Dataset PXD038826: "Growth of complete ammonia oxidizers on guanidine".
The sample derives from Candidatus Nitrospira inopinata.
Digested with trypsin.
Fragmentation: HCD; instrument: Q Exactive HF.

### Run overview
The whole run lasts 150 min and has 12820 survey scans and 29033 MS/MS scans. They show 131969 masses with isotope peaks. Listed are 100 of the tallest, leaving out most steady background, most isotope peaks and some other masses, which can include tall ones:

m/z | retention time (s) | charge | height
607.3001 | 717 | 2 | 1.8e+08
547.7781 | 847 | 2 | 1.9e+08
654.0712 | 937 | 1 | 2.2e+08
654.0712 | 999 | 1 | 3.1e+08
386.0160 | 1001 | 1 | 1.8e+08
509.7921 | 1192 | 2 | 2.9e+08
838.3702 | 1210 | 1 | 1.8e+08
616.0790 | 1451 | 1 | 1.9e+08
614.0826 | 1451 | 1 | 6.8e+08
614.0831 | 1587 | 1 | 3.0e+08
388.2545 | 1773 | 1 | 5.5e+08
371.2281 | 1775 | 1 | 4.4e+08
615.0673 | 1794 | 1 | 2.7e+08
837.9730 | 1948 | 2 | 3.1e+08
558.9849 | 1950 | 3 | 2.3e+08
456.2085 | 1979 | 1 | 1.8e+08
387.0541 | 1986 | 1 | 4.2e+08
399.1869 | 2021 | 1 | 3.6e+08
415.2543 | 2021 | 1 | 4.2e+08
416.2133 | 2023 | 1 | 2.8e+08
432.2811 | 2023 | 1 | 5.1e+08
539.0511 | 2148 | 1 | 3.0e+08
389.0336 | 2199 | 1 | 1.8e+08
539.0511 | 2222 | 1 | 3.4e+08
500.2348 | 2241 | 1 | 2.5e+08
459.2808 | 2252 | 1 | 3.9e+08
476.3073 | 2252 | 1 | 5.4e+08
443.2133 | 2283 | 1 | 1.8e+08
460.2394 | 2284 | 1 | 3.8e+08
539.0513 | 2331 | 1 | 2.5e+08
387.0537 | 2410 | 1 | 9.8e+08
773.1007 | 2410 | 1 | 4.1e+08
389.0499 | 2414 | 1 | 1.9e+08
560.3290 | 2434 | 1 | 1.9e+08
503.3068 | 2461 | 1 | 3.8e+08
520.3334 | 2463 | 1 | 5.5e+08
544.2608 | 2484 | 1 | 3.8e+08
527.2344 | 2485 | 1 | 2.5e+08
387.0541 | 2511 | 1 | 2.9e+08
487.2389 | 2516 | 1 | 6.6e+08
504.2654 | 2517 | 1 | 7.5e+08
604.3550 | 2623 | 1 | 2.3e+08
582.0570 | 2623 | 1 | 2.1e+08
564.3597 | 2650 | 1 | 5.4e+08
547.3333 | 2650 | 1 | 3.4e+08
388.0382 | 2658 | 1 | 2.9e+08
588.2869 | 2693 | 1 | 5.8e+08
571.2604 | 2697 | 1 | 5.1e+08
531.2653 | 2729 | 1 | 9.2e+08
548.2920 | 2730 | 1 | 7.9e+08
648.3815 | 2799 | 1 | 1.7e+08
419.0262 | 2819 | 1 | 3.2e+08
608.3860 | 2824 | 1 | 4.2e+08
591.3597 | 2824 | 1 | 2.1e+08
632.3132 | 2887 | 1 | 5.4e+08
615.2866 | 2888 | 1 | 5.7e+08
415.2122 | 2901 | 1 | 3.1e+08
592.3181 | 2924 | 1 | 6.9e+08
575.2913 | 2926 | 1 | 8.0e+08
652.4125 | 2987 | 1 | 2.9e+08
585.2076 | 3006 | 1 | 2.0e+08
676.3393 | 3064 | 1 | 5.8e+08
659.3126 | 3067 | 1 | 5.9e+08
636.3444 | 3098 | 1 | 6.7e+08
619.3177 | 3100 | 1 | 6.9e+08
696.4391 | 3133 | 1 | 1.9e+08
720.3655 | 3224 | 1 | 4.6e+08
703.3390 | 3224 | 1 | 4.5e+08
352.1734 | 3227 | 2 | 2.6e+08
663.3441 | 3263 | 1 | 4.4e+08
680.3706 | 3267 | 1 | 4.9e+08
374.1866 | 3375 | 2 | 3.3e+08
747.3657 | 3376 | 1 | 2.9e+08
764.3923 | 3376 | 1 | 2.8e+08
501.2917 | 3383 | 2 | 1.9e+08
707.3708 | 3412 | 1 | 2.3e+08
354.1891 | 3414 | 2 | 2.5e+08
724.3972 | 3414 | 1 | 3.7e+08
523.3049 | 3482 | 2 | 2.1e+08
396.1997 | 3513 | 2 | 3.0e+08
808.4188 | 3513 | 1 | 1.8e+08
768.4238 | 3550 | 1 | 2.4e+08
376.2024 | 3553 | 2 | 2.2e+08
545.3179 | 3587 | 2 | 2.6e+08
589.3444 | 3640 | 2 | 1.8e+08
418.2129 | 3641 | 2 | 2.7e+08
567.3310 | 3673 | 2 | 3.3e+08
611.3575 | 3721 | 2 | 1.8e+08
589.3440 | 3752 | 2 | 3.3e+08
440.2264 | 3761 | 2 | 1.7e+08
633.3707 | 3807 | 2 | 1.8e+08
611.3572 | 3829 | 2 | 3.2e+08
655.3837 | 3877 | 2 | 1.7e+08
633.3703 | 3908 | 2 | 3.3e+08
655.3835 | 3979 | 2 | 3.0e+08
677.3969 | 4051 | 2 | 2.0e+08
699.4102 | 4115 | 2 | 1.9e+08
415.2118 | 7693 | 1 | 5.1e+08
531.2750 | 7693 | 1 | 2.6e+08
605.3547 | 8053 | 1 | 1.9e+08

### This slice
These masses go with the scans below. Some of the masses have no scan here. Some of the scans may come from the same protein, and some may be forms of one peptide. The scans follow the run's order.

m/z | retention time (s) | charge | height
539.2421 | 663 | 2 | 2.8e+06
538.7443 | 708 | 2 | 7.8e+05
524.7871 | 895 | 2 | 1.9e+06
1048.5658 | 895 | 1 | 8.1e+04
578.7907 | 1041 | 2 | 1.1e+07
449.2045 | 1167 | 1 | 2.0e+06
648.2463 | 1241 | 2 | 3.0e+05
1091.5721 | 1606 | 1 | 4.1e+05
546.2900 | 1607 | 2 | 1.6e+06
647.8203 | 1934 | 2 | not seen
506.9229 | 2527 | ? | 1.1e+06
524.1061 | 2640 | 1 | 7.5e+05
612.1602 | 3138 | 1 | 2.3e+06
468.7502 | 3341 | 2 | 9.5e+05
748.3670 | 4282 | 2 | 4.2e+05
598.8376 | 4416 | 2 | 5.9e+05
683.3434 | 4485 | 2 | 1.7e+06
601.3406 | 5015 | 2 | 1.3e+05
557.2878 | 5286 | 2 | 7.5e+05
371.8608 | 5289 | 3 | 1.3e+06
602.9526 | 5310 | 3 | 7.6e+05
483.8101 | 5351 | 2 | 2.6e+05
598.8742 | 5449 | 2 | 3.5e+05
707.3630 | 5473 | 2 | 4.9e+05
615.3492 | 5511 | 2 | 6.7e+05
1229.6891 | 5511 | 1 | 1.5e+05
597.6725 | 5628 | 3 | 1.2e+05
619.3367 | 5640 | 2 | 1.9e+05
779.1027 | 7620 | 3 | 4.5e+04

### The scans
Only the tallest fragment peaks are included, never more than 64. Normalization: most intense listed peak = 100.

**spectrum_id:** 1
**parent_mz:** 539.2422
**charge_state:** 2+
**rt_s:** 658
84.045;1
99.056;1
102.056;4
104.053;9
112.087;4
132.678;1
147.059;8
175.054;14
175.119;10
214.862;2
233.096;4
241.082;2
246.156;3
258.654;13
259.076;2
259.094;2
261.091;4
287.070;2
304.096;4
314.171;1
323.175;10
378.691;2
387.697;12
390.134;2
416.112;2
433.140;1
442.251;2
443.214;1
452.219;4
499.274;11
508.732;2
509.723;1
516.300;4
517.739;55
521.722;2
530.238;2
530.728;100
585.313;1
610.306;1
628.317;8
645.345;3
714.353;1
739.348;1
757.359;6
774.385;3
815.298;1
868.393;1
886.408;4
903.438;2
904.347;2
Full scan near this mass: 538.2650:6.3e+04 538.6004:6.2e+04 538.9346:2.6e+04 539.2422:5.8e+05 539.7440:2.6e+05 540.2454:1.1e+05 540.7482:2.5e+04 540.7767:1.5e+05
Fragment annotation: 175.119 (y1) | 246.156 (y2) | 516.300 (y5) | 258.654 (y5^2) | 645.345 (y6) | 323.175 (y6^2) | 774.385 (y7) | 387.697 (y7^2) | 452.219 (y8^2) | 175.054 (b1) | 304.096 (b2) | 433.140 (b3) | 442.251 (y4-NH3) | 499.274 (y5-NH3) | 628.317 (y6-NH3) | 314.171 (y6-H2O^2) | 757.359 (y7-NH3) | 378.691 (y7-H2O^2) | 886.408 (y8-NH3) | 443.214 (y8-H2O^2) | 815.298 (b7-NH3) | 147.059 (a1) | 530.238 (prec-H2O^2) | 530.728 (prec-NH3^2) | 241.082 (int. EE-H2O) | 259.094 (int. EE) | 84.045 (imm(E-H2O)) | 102.056 (imm(E)) | 104.053 (imm(M)) | 112.087 (imm(R-NH3))
Peptide: (+43.01)-MEEEGGRAR
Confidence: 90%
From: Hemerythrin-like domain-containing protein (NITINOP_0167, A0A0S4KLA6, Candidatus Nitrospira)

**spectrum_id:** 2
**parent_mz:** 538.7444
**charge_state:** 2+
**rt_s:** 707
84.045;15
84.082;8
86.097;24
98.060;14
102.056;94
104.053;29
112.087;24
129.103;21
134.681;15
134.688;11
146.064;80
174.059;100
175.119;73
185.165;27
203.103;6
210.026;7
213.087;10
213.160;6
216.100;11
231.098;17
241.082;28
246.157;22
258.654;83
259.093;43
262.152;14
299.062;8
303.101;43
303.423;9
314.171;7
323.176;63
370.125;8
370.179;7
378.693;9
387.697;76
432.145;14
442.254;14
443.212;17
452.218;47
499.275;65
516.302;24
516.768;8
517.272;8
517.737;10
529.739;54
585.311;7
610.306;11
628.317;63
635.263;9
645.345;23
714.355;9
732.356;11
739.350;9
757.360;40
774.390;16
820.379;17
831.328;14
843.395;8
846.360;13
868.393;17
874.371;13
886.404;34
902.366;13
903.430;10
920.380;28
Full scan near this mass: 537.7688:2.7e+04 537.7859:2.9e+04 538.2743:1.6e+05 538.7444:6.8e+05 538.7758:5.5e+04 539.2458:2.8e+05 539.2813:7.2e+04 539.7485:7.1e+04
Compared with scan 1, this peptide measures about 1.00 Da lighter. Shared peaks include that scan's y2, y5, y5^2, y6, y6^2, y7, y7^2 and y8^2. Shifted by that mass: scan 1's b1 to 174.059, b2 to 303.101, b3 to 432.145.
Fragment annotation: 175.119 (y1) | 246.157 (y2) | 516.302 (y5) | 258.654 (y5^2) | 645.345 (y6) | 323.176 (y6^2) | 774.390 (y7) | 387.697 (y7^2) | 903.430 (y8) | 452.218 (y8^2) | 174.059 (b1) | 303.101 (b2) | 432.145 (b3) | 831.328 (b7) | 902.366 (b8) | 442.254 (y4-NH3) | 499.275 (y5-NH3) | 628.317 (y6-NH3) | 314.171 (y6-H2O^2) | 757.360 (y7-NH3) | 378.693 (y7-H2O^2) | 886.404 (y8-NH3) | 443.212 (y8-H2O^2) | 146.064 (a1) | 874.371 (a8) | 529.739 (prec-H2O^2) | 231.098 (int. EE-CO) | 241.082 (int. EE-H2O) | 259.093 (int. EE) | 84.045 (imm(E-H2O)) | 102.056 (imm(E)) | 104.053 (imm(M)) | 112.087 (imm(R-NH3))
Peptide: (+42.01)-MEEEGGRAR
Confidence: 99%
From: Hemerythrin-like domain-containing protein (NITINOP_0167, A0A0S4KLA6, Candidatus Nitrospira)

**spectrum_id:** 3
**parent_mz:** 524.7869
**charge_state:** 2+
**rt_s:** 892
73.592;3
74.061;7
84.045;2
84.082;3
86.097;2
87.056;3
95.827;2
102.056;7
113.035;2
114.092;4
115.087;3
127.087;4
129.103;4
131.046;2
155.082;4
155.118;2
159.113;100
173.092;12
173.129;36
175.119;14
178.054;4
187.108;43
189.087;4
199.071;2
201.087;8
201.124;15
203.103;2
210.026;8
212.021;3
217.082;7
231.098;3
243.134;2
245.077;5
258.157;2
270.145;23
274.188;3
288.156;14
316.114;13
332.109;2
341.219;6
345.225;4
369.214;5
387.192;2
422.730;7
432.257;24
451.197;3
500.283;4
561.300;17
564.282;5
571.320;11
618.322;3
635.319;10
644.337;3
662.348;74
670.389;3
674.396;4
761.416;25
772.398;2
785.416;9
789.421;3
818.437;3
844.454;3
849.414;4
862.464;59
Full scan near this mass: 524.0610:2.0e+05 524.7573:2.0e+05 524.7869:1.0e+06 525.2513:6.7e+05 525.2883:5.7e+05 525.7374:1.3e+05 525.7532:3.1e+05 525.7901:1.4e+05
Fragment annotation: 175.119 (y1) | 274.188 (y2) | 432.257 (y4) | 561.300 (y5) | 662.348 (y6) | 761.416 (y7) | 862.464 (y8) | 187.108 (b2) | 288.156 (b3) | 644.337 (y6-H2O) | 844.454 (y8-H2O) | 422.730 (y8-H2O^2) | 270.145 (b3-H2O) | 369.214 (b4-H2O) | 159.113 (a2) | 173.129 (int. VT-CO) | 201.124 (int. VT) | 203.103 (int. TE-CO) | 231.098 (int. TE) | 74.061 (imm(T)) | 84.045 (imm(E-H2O)) | 102.056 (imm(E))
Peptide: SVTVTEGTVR
Confidence: 99%
From: Glucoamylase (NITINOP_0669, A0A0S4KMG9, Candidatus Nitrospira)

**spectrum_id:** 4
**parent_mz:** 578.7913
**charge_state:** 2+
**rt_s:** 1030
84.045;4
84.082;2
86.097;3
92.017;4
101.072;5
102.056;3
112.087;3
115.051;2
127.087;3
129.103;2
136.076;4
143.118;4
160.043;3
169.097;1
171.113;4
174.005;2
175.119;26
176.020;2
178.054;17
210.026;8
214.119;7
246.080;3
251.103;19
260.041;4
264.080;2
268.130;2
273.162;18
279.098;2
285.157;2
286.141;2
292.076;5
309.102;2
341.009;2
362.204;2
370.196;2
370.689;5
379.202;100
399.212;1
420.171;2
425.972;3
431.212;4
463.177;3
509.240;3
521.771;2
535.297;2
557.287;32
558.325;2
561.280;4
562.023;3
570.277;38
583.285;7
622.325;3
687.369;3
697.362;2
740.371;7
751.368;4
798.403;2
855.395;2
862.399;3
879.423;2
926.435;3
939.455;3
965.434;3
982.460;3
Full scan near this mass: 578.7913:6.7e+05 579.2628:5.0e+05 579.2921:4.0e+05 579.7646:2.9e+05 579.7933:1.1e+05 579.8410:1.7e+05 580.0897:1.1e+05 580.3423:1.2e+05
Fragment annotation: 175.119 (y1) | 379.202 (y6^2) | 521.771 (y9^2) | 115.051 (b1) | 214.119 (b2) | 285.157 (b3) | 982.460 (b9) | 740.371 (y6-NH3) | 370.196 (y6-H2O^2) | 370.689 (y6-NH3^2) | 855.395 (y7-NH3) | 926.435 (y8-NH3) | 965.434 (b9-NH3) | 570.277 (prec-NH3^2) | 143.118 (int. VA-CO) | 171.113 (int. VA) | 286.141 (int. VAD) | 583.285 (int. PDRVD) | 112.087 (imm(R-NH3))
Peptide: (+43.01)-AVADPDRVDR
Confidence: 85%
From: Hemerythrin-like domain-containing protein (NITINOP_0167, A0A0S4KLA6, Candidatus Nitrospira)

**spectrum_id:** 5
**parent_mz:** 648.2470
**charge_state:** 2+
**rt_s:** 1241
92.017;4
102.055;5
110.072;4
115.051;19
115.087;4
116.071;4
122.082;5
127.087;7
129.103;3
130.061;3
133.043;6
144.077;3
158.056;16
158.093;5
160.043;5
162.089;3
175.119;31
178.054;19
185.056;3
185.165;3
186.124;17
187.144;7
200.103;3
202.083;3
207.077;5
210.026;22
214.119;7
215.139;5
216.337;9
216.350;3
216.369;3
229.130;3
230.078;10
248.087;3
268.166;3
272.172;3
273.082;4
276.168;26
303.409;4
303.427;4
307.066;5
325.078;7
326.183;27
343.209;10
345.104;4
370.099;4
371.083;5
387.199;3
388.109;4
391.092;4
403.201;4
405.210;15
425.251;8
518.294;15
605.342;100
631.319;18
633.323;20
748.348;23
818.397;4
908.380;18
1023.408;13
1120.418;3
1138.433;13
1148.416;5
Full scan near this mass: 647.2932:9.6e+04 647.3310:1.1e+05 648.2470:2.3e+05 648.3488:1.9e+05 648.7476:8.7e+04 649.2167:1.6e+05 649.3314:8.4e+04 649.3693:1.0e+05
Fragment annotation: 175.119 (y1) | 276.168 (y2) | 405.210 (y3) | 518.294 (y4) | 633.323 (y5) | 748.348 (y6) | 908.380 (y7) | 1023.408 (y8) | 1138.433 (y9) | 158.056 (b1) | 273.082 (b2) | 388.109 (b3) | 158.093 (y1-NH3) | 387.199 (y3-H2O) | 1120.418 (y9-H2O) | 370.099 (b3-H2O) | 371.083 (b3-NH3) | 130.061 (a1) | 391.092 (int. DDC(+57.02)) | 102.055 (imm(E)) | 133.043 (imm(C(cam)))
Peptide: (+43.01)-NDDC(+57.02)DDLETR
Confidence: 85%
From: Uncharacterized protein (NITINOP_0440, A0A0S4KQF5, Candidatus Nitrospira)

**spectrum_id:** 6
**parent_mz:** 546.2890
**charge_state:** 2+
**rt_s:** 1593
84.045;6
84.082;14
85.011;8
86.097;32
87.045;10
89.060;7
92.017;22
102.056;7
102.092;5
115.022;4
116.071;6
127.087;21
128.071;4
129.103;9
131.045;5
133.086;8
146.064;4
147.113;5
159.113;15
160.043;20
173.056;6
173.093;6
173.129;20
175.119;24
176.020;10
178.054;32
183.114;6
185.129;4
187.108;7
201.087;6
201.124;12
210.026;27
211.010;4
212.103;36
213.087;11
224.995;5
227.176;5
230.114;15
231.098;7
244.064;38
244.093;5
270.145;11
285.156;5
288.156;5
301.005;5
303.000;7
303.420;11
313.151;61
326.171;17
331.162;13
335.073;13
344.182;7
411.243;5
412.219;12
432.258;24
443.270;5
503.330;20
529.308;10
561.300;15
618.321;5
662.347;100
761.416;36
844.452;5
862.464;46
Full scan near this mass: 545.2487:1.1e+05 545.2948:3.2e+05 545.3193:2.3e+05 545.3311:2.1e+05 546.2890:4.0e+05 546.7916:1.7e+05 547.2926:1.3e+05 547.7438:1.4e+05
Compared with scan 3, this peptide measures about 43.00 Da heavier. Shared peaks include that scan's y1, y4, y5, y6, y7 and y8. Moved by the same mass: scan 3's b2 to 230.114, b3 to 331.162.
Fragment annotation: 175.119 (y1) | 432.258 (y4) | 561.300 (y5) | 662.347 (y6) | 761.416 (y7) | 862.464 (y8) | 131.045 (b1) | 230.114 (b2) | 331.162 (b3) | 844.452 (y8-H2O) | 212.103 (b2-H2O) | 313.151 (b3-H2O) | 412.219 (b4-H2O) | 173.129 (int. VT-CO) | 183.114 (int. VT-H2O) | 201.124 (int. VT) | 213.087 (int. TE-H2O) | 231.098 (int. TE) | 84.045 (imm(E-H2O)) | 102.056 (imm(E))
Peptide: (+43.01)-SVTVTEGTVR
Confidence: 90%
From: Glucoamylase (NITINOP_0669, A0A0S4KMG9, Candidatus Nitrospira)

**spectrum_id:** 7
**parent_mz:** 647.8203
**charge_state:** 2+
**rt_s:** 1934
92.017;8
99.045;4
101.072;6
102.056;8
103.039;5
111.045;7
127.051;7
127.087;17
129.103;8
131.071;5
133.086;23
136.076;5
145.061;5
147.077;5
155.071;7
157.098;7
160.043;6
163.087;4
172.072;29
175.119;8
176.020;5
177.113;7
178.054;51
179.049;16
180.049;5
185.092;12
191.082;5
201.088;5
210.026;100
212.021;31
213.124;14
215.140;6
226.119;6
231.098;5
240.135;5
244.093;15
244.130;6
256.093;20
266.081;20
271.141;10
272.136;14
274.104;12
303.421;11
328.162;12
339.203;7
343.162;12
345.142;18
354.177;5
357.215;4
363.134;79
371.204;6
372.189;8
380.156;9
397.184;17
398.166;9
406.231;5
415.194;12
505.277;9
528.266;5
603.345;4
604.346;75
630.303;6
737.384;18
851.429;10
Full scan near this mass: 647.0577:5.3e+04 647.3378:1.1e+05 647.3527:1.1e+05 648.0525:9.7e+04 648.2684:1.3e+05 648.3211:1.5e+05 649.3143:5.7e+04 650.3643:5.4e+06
Fragment annotation: 406.231 (y4) | 737.384 (y7) | 851.429 (y8) | 145.061 (b1) | 274.104 (b2) | 345.142 (b3) | 129.103 (y1-H2O) | 256.093 (b2-H2O) | 102.056 (imm(E))
Peptide: (+43.01)-TEAVNPSFTGTK
Confidence: 40%
From: Mannosylglycerate hydrolase MGH1-like glycoside hydrolase domain-containing protein (NITINOP_0664, A0A0S4KMP4, Candidatus Nitrospira), if the peptide is right

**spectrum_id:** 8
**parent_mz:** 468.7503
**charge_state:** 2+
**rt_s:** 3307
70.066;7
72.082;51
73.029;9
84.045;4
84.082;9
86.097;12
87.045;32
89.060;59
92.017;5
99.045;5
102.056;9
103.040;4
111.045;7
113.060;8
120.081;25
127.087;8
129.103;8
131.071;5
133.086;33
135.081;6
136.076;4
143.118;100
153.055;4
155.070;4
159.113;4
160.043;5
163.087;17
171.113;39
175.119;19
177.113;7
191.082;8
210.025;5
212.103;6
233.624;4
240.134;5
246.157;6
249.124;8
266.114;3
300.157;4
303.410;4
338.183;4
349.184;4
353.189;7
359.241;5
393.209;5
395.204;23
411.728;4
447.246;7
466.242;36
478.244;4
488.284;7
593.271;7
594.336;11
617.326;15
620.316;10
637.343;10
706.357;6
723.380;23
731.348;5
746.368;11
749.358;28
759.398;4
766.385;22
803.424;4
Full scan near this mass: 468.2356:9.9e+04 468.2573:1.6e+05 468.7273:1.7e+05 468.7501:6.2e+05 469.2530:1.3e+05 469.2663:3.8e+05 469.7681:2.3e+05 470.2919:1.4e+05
Fragment annotation: 175.119 (y1) | 338.183 (y2) | 395.204 (y3) | 466.242 (y4) | 233.624 (y4^2) | 637.343 (y5) | 766.385 (y6) | 171.113 (b2) | 300.157 (b3) | 620.316 (y5-NH3) | 749.358 (y6-NH3) | 143.118 (a2) | 72.082 (imm(V)) | 84.045 (imm(E-H2O)) | 102.056 (imm(E)) | 136.076 (imm(Y))
Peptide: AVEK(+43.01)AGYR
Confidence: 90%
From: Hemerythrin-like domain-containing protein (NITINOP_0167, A0A0S4KLA6, Candidatus Nitrospira)

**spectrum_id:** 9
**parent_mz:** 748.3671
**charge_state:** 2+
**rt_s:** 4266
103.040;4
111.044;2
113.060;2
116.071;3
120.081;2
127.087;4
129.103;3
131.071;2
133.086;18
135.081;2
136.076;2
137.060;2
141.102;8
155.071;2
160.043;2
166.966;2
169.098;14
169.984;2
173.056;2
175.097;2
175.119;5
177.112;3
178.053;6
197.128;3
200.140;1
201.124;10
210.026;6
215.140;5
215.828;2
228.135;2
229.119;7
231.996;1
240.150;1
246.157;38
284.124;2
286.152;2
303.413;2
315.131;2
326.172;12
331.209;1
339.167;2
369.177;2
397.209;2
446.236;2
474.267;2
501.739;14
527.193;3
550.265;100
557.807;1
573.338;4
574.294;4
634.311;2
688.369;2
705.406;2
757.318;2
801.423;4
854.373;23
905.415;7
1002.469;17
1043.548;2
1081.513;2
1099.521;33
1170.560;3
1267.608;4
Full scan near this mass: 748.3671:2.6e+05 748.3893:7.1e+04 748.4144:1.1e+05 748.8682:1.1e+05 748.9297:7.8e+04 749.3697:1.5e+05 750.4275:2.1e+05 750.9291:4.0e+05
Fragment annotation: 175.119 (y1) | 246.157 (y2) | 474.267 (y4) | 573.338 (y5) | 688.369 (y6) | 905.415 (y8) | 1002.469 (y9) | 501.739 (y9^2) | 1099.521 (y10) | 550.265 (y10^2) | 1170.560 (y11) | 1267.608 (y12) | 634.311 (y12^2) | 229.119 (b2) | 326.172 (b3) | 397.209 (b4) | 1081.513 (y10-H2O) | 201.124 (a2) | 141.102 (int. PA-CO) | 169.098 (int. PA) | 527.193 (int. PPGC(+57.02)D)
Peptide: DLPAPPGC(+57.02)DVIDAR
Confidence: 99%
From: Dihydroorotase (pyrC, A0A0S4KVN3, Candidatus Nitrospira)

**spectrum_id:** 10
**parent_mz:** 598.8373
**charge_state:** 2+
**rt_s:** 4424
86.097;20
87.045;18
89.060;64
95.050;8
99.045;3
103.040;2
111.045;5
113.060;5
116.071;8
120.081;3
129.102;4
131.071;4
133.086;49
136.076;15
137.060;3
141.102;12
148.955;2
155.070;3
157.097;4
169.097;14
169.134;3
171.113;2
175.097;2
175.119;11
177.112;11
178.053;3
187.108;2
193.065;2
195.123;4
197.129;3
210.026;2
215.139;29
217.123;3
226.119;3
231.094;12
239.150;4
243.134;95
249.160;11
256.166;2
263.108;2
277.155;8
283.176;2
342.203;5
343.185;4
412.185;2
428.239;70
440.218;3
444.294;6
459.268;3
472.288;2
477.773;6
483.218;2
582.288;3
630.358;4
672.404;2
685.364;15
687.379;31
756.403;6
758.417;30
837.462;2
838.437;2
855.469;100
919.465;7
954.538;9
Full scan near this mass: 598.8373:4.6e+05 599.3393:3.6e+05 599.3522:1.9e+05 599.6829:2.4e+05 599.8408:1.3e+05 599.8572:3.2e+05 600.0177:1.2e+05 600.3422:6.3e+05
Fragment annotation: 175.119 (y1) | 444.294 (y4) | 630.358 (y6) | 687.379 (y7) | 758.417 (y8) | 855.469 (y9) | 428.239 (y9^2) | 954.538 (y10) | 477.773 (y10^2) | 243.134 (b2) | 342.203 (b3) | 837.462 (y9-H2O) | 838.437 (y9-NH3) | 215.139 (a2) | 141.102 (int. PA-CO) | 169.097 (int. PA) | 169.134 (int. VP-CO) | 171.113 (int. AV) | 197.129 (int. VP) | 226.119 (int. PAG) | 412.185 (int. PAGGE) | 483.218 (int. PAGGEA) | 86.097 (imm(L/I))
Peptide: LEVPAGGEAVVR
Confidence: 99%
From: Mannosylglycerate hydrolase MGH1-like glycoside hydrolase domain-containing protein (NITINOP_0664, A0A0S4KMP4, Candidatus Nitrospira)

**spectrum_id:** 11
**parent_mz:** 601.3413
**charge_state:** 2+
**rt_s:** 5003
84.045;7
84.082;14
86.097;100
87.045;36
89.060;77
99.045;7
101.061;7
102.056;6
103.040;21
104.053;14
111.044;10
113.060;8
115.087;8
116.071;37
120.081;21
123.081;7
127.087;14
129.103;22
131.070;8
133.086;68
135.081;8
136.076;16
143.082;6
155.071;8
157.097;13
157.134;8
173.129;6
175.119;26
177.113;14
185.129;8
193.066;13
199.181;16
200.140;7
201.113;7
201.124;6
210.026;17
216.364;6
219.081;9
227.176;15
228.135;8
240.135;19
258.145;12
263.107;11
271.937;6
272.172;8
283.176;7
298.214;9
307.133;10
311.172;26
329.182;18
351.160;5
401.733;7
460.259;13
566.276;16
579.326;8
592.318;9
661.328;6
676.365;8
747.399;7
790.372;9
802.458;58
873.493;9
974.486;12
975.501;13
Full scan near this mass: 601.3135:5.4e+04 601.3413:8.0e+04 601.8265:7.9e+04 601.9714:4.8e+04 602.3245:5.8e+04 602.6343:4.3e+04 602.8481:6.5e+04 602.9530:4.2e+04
Fragment annotation: 175.119 (y1) | 802.458 (y8) | 401.733 (y8^2) | 873.493 (y9) | 157.097 (b1) | 258.145 (b2) | 329.182 (b3) | 240.135 (b2-H2O) | 311.172 (b3-H2O) | 129.103 (a1) | 86.097 (imm(L/I)) | 120.081 (imm(F))
Peptide: (+43.01)-LTAAPAAAFGLR
Confidence: 40%
From: Dihydroorotase (pyrC, A0A0S4KVN3, Candidatus Nitrospira), if the peptide is right

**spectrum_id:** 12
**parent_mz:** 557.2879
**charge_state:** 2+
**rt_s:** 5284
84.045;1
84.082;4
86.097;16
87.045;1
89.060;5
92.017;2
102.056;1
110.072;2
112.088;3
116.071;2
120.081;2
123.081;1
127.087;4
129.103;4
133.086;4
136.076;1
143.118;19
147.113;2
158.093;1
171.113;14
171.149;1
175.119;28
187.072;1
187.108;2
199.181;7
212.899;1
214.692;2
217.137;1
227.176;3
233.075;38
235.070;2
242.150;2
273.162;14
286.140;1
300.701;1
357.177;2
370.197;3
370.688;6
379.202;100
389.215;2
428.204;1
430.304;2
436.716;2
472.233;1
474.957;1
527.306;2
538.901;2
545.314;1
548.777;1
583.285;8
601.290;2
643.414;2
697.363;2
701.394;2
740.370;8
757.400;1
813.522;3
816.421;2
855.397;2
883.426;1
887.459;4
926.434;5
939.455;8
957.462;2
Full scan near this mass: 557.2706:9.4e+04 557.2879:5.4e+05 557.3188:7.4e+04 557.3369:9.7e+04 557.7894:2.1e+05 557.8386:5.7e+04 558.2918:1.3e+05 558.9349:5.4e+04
Relative to scan 4, the neutral mass is about 43.01 Da lighter. Shared peaks include that scan's y1 and y6^2. Moved by the same mass: scan 4's b2 to 171.113, b3 to 242.150, b9 to 939.455.
Fragment annotation: 175.119 (y1) | 389.215 (y3) | 545.314 (y4) | 757.400 (y6) | 379.202 (y6^2) | 436.716 (y7^2) | 472.233 (y8^2) | 171.113 (b2) | 242.150 (b3) | 357.177 (b4) | 939.455 (b9) | 158.093 (y1-NH3) | 527.306 (y4-H2O) | 740.370 (y6-NH3) | 370.197 (y6-H2O^2) | 370.688 (y6-NH3^2) | 855.397 (y7-NH3) | 428.204 (y7-NH3^2) | 926.434 (y8-NH3) | 143.118 (a2) | 548.777 (prec-NH3^2) | 187.072 (int. AD) | 286.140 (int. VAD) | 583.285 (int. PDRVD) | 112.088 (imm(R-NH3))
Peptide: AVADPDRVDR
Confidence: 99%
From: Hemerythrin-like domain-containing protein (NITINOP_0167, A0A0S4KLA6, Candidatus Nitrospira)

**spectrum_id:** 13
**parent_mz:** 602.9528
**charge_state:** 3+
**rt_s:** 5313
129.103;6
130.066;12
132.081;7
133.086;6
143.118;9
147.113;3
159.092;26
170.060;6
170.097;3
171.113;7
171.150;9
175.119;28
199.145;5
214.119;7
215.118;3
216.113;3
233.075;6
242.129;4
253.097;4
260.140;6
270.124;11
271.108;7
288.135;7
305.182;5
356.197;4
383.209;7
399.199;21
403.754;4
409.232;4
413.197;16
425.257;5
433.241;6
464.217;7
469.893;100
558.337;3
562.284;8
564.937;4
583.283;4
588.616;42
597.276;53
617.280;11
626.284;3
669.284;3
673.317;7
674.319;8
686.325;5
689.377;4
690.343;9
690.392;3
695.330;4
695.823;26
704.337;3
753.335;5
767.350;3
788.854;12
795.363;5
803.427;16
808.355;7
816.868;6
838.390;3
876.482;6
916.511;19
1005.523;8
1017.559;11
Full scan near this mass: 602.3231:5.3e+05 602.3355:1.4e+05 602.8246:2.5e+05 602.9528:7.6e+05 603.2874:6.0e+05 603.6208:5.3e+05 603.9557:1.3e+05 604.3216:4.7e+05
Fragment annotation: 175.119 (y1) | 669.284 (y5) | 413.197 (y6^2) | 704.337 (y11^2) | 564.937 (y14^3) | 214.119 (b2) | 816.868 (b14^2) | 808.355 (y6-NH3) | 695.330 (y11-H2O^2) | 695.823 (y11-NH3^2) | 753.335 (y12-NH3^2) | 788.854 (y13-NH3^2) | 838.390 (y14-NH3^2) | 597.276 (prec-NH3^3) | 583.283 (int. PDRVD)
Peptide: (+43.01)-AVADPDRVDRESYDR
Confidence: 35%
From: Hemerythrin-like domain-containing protein (NITINOP_0167, A0A0S4KLA6, Candidatus Nitrospira), if the peptide is right

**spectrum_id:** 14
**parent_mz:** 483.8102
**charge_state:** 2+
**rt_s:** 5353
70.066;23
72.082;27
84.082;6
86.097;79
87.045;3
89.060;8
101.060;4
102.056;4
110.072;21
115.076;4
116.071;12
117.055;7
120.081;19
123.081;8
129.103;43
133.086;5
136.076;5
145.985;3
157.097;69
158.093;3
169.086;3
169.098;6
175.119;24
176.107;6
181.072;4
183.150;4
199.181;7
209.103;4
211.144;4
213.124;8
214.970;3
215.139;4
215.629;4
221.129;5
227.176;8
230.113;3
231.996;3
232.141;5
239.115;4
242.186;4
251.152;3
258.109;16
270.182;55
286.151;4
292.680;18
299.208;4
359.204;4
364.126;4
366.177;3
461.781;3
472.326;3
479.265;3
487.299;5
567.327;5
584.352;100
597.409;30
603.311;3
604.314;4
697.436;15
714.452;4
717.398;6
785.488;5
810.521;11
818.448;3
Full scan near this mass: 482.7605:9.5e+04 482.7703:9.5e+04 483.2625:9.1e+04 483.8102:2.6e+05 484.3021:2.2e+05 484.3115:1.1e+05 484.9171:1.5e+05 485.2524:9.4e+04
Fragment annotation: 175.119 (y1) | 487.299 (y4) | 584.352 (y5) | 292.680 (y5^2) | 697.436 (y6) | 810.521 (y7) | 157.097 (b1) | 270.182 (b2) | 158.093 (y1-NH3) | 286.151 (y2-NH3) | 567.327 (y5-NH3) | 129.103 (a1) | 242.186 (a2) | 169.098 (int. PA) | 183.150 (int. LP-CO) | 199.181 (int. LL-CO) | 211.144 (int. LP) | 227.176 (int. LL) | 70.066 (imm(P)) | 86.097 (imm(L/I))
Peptide: (+43.01)-ILLPAIQR
Confidence: 90%
From: Hemerythrin-like domain-containing protein (NITINOP_0167, A0A0S4KLA6, Candidatus Nitrospira)

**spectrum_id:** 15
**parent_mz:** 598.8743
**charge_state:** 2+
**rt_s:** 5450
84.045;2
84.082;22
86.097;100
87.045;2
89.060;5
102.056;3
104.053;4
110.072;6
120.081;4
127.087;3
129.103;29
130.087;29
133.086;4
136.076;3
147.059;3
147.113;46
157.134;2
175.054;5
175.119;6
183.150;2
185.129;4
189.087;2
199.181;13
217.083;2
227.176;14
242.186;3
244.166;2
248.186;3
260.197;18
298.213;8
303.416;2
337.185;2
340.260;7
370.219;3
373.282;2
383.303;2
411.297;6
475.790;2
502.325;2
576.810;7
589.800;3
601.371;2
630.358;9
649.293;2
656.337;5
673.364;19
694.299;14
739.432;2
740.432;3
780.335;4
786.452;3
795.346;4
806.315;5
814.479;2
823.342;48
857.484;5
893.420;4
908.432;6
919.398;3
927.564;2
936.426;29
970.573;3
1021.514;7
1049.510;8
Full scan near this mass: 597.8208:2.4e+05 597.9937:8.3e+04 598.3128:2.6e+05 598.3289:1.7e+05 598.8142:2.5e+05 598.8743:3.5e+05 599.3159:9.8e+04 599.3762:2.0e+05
Fragment annotation: 175.119 (y1) | 673.364 (y5) | 337.185 (y5^2) | 786.452 (y6) | 857.484 (y7) | 970.573 (y8) | 227.176 (b2) | 340.260 (b3) | 411.297 (b4) | 656.337 (y5-NH3) | 199.181 (a2) | 383.303 (a4) | 298.213 (int. LLA) | 84.045 (imm(E-H2O)) | 86.097 (imm(L/I)) | 102.056 (imm(E))
Peptide: LLLAIPTK(+43.01)ER
Confidence: 85%
From: Mannosylglycerate hydrolase MGH1-like glycoside hydrolase domain-containing protein (NITINOP_0664, A0A0S4KMP4, Candidatus Nitrospira)

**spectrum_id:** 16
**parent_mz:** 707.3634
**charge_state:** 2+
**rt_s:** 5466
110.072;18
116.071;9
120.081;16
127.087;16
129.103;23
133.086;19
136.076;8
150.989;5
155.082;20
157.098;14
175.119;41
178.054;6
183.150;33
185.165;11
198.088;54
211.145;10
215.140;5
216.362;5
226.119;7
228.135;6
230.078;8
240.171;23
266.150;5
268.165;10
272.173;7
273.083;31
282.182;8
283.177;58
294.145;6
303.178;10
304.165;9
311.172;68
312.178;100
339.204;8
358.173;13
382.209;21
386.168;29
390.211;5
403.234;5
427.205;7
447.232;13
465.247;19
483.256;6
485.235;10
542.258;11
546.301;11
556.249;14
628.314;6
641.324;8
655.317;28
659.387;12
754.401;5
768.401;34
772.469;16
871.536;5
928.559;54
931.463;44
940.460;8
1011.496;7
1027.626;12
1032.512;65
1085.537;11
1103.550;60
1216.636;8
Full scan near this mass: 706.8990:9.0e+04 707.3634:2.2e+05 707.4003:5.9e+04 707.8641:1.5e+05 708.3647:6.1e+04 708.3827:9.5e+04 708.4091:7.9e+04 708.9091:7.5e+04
Fragment annotation: 175.119 (y1) | 312.178 (y2) | 427.205 (y3) | 556.249 (y4) | 655.317 (y5) | 768.401 (y6) | 931.463 (y7) | 1032.512 (y8) | 1103.550 (y9) | 1216.636 (y10) | 198.088 (b2) | 311.172 (b3) | 382.209 (b4) | 483.256 (b5) | 1085.537 (y9-H2O) | 465.247 (b5-H2O) | 628.314 (b6-H2O) | 283.177 (a3) | 183.150 (int. PI-CO) | 211.145 (int. PI) | 282.182 (int. PIA) | 110.072 (imm(H)) | 136.076 (imm(Y))
Peptide: (+43.01)-GPIATYLVEDHR
Confidence: 85%
From: Hemerythrin-like domain-containing protein (NITINOP_0167, A0A0S4KLA6, Candidatus Nitrospira)

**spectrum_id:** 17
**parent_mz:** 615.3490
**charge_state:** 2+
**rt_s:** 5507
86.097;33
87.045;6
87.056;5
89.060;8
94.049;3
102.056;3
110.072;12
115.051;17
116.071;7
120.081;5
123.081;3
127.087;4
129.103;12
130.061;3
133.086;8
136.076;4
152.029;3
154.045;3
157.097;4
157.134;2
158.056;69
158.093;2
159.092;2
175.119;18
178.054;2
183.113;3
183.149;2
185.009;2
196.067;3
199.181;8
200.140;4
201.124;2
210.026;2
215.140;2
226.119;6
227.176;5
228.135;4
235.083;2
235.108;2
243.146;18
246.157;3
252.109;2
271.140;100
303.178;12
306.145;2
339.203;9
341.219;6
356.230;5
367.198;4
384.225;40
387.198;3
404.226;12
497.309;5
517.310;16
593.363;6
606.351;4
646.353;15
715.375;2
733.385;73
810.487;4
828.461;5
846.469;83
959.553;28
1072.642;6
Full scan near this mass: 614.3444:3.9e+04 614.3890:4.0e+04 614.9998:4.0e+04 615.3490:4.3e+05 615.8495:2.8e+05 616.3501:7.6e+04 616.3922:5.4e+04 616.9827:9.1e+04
Fragment annotation: 175.119 (y1) | 246.157 (y2) | 303.178 (y3) | 404.226 (y4) | 517.310 (y5) | 646.353 (y6) | 733.385 (y7) | 367.198 (y7^2) | 846.469 (y8) | 959.553 (y9) | 1072.642 (y10) | 158.056 (b1) | 271.140 (b2) | 384.225 (b3) | 497.309 (b4) | 158.093 (y1-NH3) | 387.198 (y4-NH3) | 715.375 (y7-H2O) | 828.461 (y8-H2O) | 130.061 (a1) | 243.146 (a2) | 356.230 (a3) | 183.113 (int. LS-H2O) | 199.181 (int. LL-CO) | 201.124 (int. LS) | 215.140 (int. LT) | 227.176 (int. LL) | 86.097 (imm(L/I)) | 87.056 (imm(N)) | 102.056 (imm(E))
Peptide: (+43.01)-NLLLSELTGAR
Confidence: 90%
From: Dihydroorotase (pyrC, A0A0S4KVN3, Candidatus Nitrospira)

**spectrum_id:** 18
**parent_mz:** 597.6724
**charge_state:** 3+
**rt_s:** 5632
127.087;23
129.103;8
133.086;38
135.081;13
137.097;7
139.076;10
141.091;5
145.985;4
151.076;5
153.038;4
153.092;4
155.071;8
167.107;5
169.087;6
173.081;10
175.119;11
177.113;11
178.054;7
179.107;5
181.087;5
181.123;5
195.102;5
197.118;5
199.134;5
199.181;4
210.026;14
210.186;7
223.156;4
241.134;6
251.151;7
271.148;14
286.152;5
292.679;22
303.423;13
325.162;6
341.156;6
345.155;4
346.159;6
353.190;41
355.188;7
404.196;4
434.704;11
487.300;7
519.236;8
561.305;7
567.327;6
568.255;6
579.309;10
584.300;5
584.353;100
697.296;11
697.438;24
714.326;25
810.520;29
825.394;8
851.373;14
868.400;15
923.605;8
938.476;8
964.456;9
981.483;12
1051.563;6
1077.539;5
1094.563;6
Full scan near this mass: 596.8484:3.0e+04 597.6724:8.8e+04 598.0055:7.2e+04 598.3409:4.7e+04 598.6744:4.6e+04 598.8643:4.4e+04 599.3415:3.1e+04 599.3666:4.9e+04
Relative to scan 14, this peptide measures about 824.39 Da heavier. The peaks in common include scan 14's y1, y4, y5, y5^2, y6 and y7. Shifted by that mass: scan 14's b1 to 981.483 (b8 here), b2 to 1094.563 (b9 here).
Fragment annotation: 175.119 (y1) | 487.300 (y4) | 584.353 (y5) | 292.679 (y5^2) | 697.438 (y6) | 810.520 (y7) | 923.605 (y8) | 251.151 (b2) | 568.255 (b5) | 697.296 (b6) | 868.400 (b7) | 434.704 (b7^2) | 981.483 (b8) | 1094.563 (b9) | 286.152 (y2-NH3) | 567.327 (y5-NH3) | 851.373 (b7-NH3) | 964.456 (b8-NH3) | 1077.539 (b9-NH3) | 223.156 (a2)
Peptide: HIGMEEK(+43.01)ILLPAIQR
Confidence: 90%
From: Hemerythrin-like domain-containing protein (NITINOP_0167, A0A0S4KLA6, Candidatus Nitrospira)

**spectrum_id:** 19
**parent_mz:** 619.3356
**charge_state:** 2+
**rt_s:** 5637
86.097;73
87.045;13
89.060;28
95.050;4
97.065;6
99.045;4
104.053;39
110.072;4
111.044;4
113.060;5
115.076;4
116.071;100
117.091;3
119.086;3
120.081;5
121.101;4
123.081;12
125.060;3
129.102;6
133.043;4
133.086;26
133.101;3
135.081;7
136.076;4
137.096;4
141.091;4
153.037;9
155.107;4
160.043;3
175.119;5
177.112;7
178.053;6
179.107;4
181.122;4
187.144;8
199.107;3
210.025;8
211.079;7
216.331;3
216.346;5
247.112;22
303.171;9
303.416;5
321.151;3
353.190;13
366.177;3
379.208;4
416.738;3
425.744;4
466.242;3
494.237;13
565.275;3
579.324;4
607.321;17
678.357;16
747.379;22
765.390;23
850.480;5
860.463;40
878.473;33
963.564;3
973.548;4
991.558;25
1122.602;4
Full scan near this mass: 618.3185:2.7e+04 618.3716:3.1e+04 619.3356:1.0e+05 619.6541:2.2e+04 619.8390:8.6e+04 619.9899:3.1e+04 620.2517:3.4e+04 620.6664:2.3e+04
Fragment annotation: 116.071 (y1) | 247.112 (y2) | 366.177 (b3) | 494.237 (b5) | 607.321 (b6) | 678.357 (b7) | 765.390 (b8) | 878.473 (b9) | 991.558 (b10) | 1122.602 (b11) | 747.379 (b8-H2O) | 860.463 (b9-H2O) | 973.548 (b10-H2O) | 466.242 (a5) | 579.324 (a6) | 850.480 (a9) | 963.564 (a10) | 379.208 (int. HGAI) | 86.097 (imm(L/I)) | 104.053 (imm(M)) | 110.072 (imm(H))
Peptide: LDHGAIASLLMP
Confidence: 99%
From: Hemerythrin-like domain-containing protein (NITINOP_0167, A0A0S4KLA6, Candidatus Nitrospira)

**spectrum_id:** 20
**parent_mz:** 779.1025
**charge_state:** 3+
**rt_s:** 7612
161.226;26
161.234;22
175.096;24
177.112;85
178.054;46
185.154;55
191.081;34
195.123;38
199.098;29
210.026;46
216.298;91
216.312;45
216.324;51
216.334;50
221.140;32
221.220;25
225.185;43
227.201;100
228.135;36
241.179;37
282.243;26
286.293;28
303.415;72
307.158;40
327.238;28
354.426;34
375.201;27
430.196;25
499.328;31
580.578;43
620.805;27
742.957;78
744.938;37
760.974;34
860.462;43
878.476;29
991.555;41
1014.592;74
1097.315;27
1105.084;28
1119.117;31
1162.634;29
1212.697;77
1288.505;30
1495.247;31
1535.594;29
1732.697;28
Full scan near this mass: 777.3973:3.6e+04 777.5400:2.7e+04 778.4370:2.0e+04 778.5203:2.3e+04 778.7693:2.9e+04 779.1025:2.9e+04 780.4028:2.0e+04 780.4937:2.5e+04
Fragment annotation: 1014.592 (y10) | 1212.697 (y12) | 878.476 (b9) | 991.555 (b10) | 860.462 (b9-H2O)
Peptide: LDHGAIASLLMPTPTASVIGTLR via the M+1 peak
Confidence: 60%
From: Hemerythrin-like domain-containing protein (NITINOP_0167, A0A0S4KLA6, Candidatus Nitrospira), if the peptide is right

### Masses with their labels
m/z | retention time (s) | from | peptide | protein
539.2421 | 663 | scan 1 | (+43.01)-MEEEGGRAR | Hemerythrin-like domain-containing protein (A0A0S4KLA6)
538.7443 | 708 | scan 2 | (+42.01)-MEEEGGRAR | Hemerythrin-like domain-containing protein (A0A0S4KLA6)
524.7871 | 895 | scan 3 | SVTVTEGTVR | Glucoamylase (A0A0S4KMG9)
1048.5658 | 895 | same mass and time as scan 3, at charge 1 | SVTVTEGTVR | Glucoamylase (A0A0S4KMG9)
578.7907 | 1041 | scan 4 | (+43.01)-AVADPDRVDR | Hemerythrin-like domain-containing protein (A0A0S4KLA6)
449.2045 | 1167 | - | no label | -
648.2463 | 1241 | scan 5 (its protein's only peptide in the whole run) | (+43.01)-NDDC(+57.02)DDLETR | Uncharacterized protein (A0A0S4KQF5) (rests on one peptide)
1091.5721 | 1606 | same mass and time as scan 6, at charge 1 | (+43.01)-SVTVTEGTVR | Glucoamylase (A0A0S4KMG9)
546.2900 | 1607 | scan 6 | (+43.01)-SVTVTEGTVR | Glucoamylase (A0A0S4KMG9)
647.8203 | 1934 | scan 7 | (+43.01)-TEAVNPSFTGTK (only a guess) | Mannosylglycerate hydrolase MGH1-like glycoside hydrolase domain-containing protein (A0A0S4KMP4), if the peptide is right
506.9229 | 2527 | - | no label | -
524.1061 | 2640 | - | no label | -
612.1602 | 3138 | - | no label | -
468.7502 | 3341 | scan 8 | AVEK(+43.01)AGYR | Hemerythrin-like domain-containing protein (A0A0S4KLA6)
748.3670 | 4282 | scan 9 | DLPAPPGC(+57.02)DVIDAR | pyrC
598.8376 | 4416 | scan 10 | LEVPAGGEAVVR | Mannosylglycerate hydrolase MGH1-like glycoside hydrolase domain-containing protein (A0A0S4KMP4)
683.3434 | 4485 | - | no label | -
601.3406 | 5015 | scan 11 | (+43.01)-LTAAPAAAFGLR (only a guess) | pyrC, if the peptide is right
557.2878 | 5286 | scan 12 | AVADPDRVDR | Hemerythrin-like domain-containing protein (A0A0S4KLA6)
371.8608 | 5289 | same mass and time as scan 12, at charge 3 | AVADPDRVDR | Hemerythrin-like domain-containing protein (A0A0S4KLA6)
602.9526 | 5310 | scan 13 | (+43.01)-AVADPDRVDRESYDR (only a guess) | Hemerythrin-like domain-containing protein (A0A0S4KLA6), if the peptide is right
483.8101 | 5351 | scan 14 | (+43.01)-ILLPAIQR | Hemerythrin-like domain-containing protein (A0A0S4KLA6)
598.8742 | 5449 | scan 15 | LLLAIPTK(+43.01)ER | Mannosylglycerate hydrolase MGH1-like glycoside hydrolase domain-containing protein (A0A0S4KMP4)
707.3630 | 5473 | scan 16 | (+43.01)-GPIATYLVEDHR | Hemerythrin-like domain-containing protein (A0A0S4KLA6)
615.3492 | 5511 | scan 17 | (+43.01)-NLLLSELTGAR | pyrC
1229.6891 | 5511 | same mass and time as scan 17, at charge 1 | (+43.01)-NLLLSELTGAR | pyrC
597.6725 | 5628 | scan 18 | HIGMEEK(+43.01)ILLPAIQR | Hemerythrin-like domain-containing protein (A0A0S4KLA6)
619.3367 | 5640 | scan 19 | LDHGAIASLLMP | Hemerythrin-like domain-containing protein (A0A0S4KLA6)
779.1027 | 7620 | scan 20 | LDHGAIASLLMPTPTASVIGTLR via the M+1 peak (uncertain) | Hemerythrin-like domain-containing protein (A0A0S4KLA6), if the peptide is right

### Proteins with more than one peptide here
- Scans 1, 2, 4, 8, 12, 14, 16, 18 and 19: 7 peptides of Hemerythrin-like domain-containing protein (NITINOP_0167, A0A0S4KLA6, Candidatus Nitrospira). These scans cover residues 1-21, 30-39, 52-66, 81-92 and 162-169 of its 172 residues. Scans 13 and 20 may belong here too.
- Scans 9 and 17: 2 peptides of Dihydroorotase (pyrC, A0A0S4KVN3, Candidatus Nitrospira). These scans cover residues 35-48 and 217-227 of its 425 residues. Scan 11 may belong here too.
- Scans 10 and 15: 2 peptides of Mannosylglycerate hydrolase MGH1-like glycoside hydrolase domain-containing protein (NITINOP_0664, A0A0S4KMP4, Candidatus Nitrospira). These scans cover residues 315-326 and 702-711 of its 909 residues. Scan 7 may belong here too.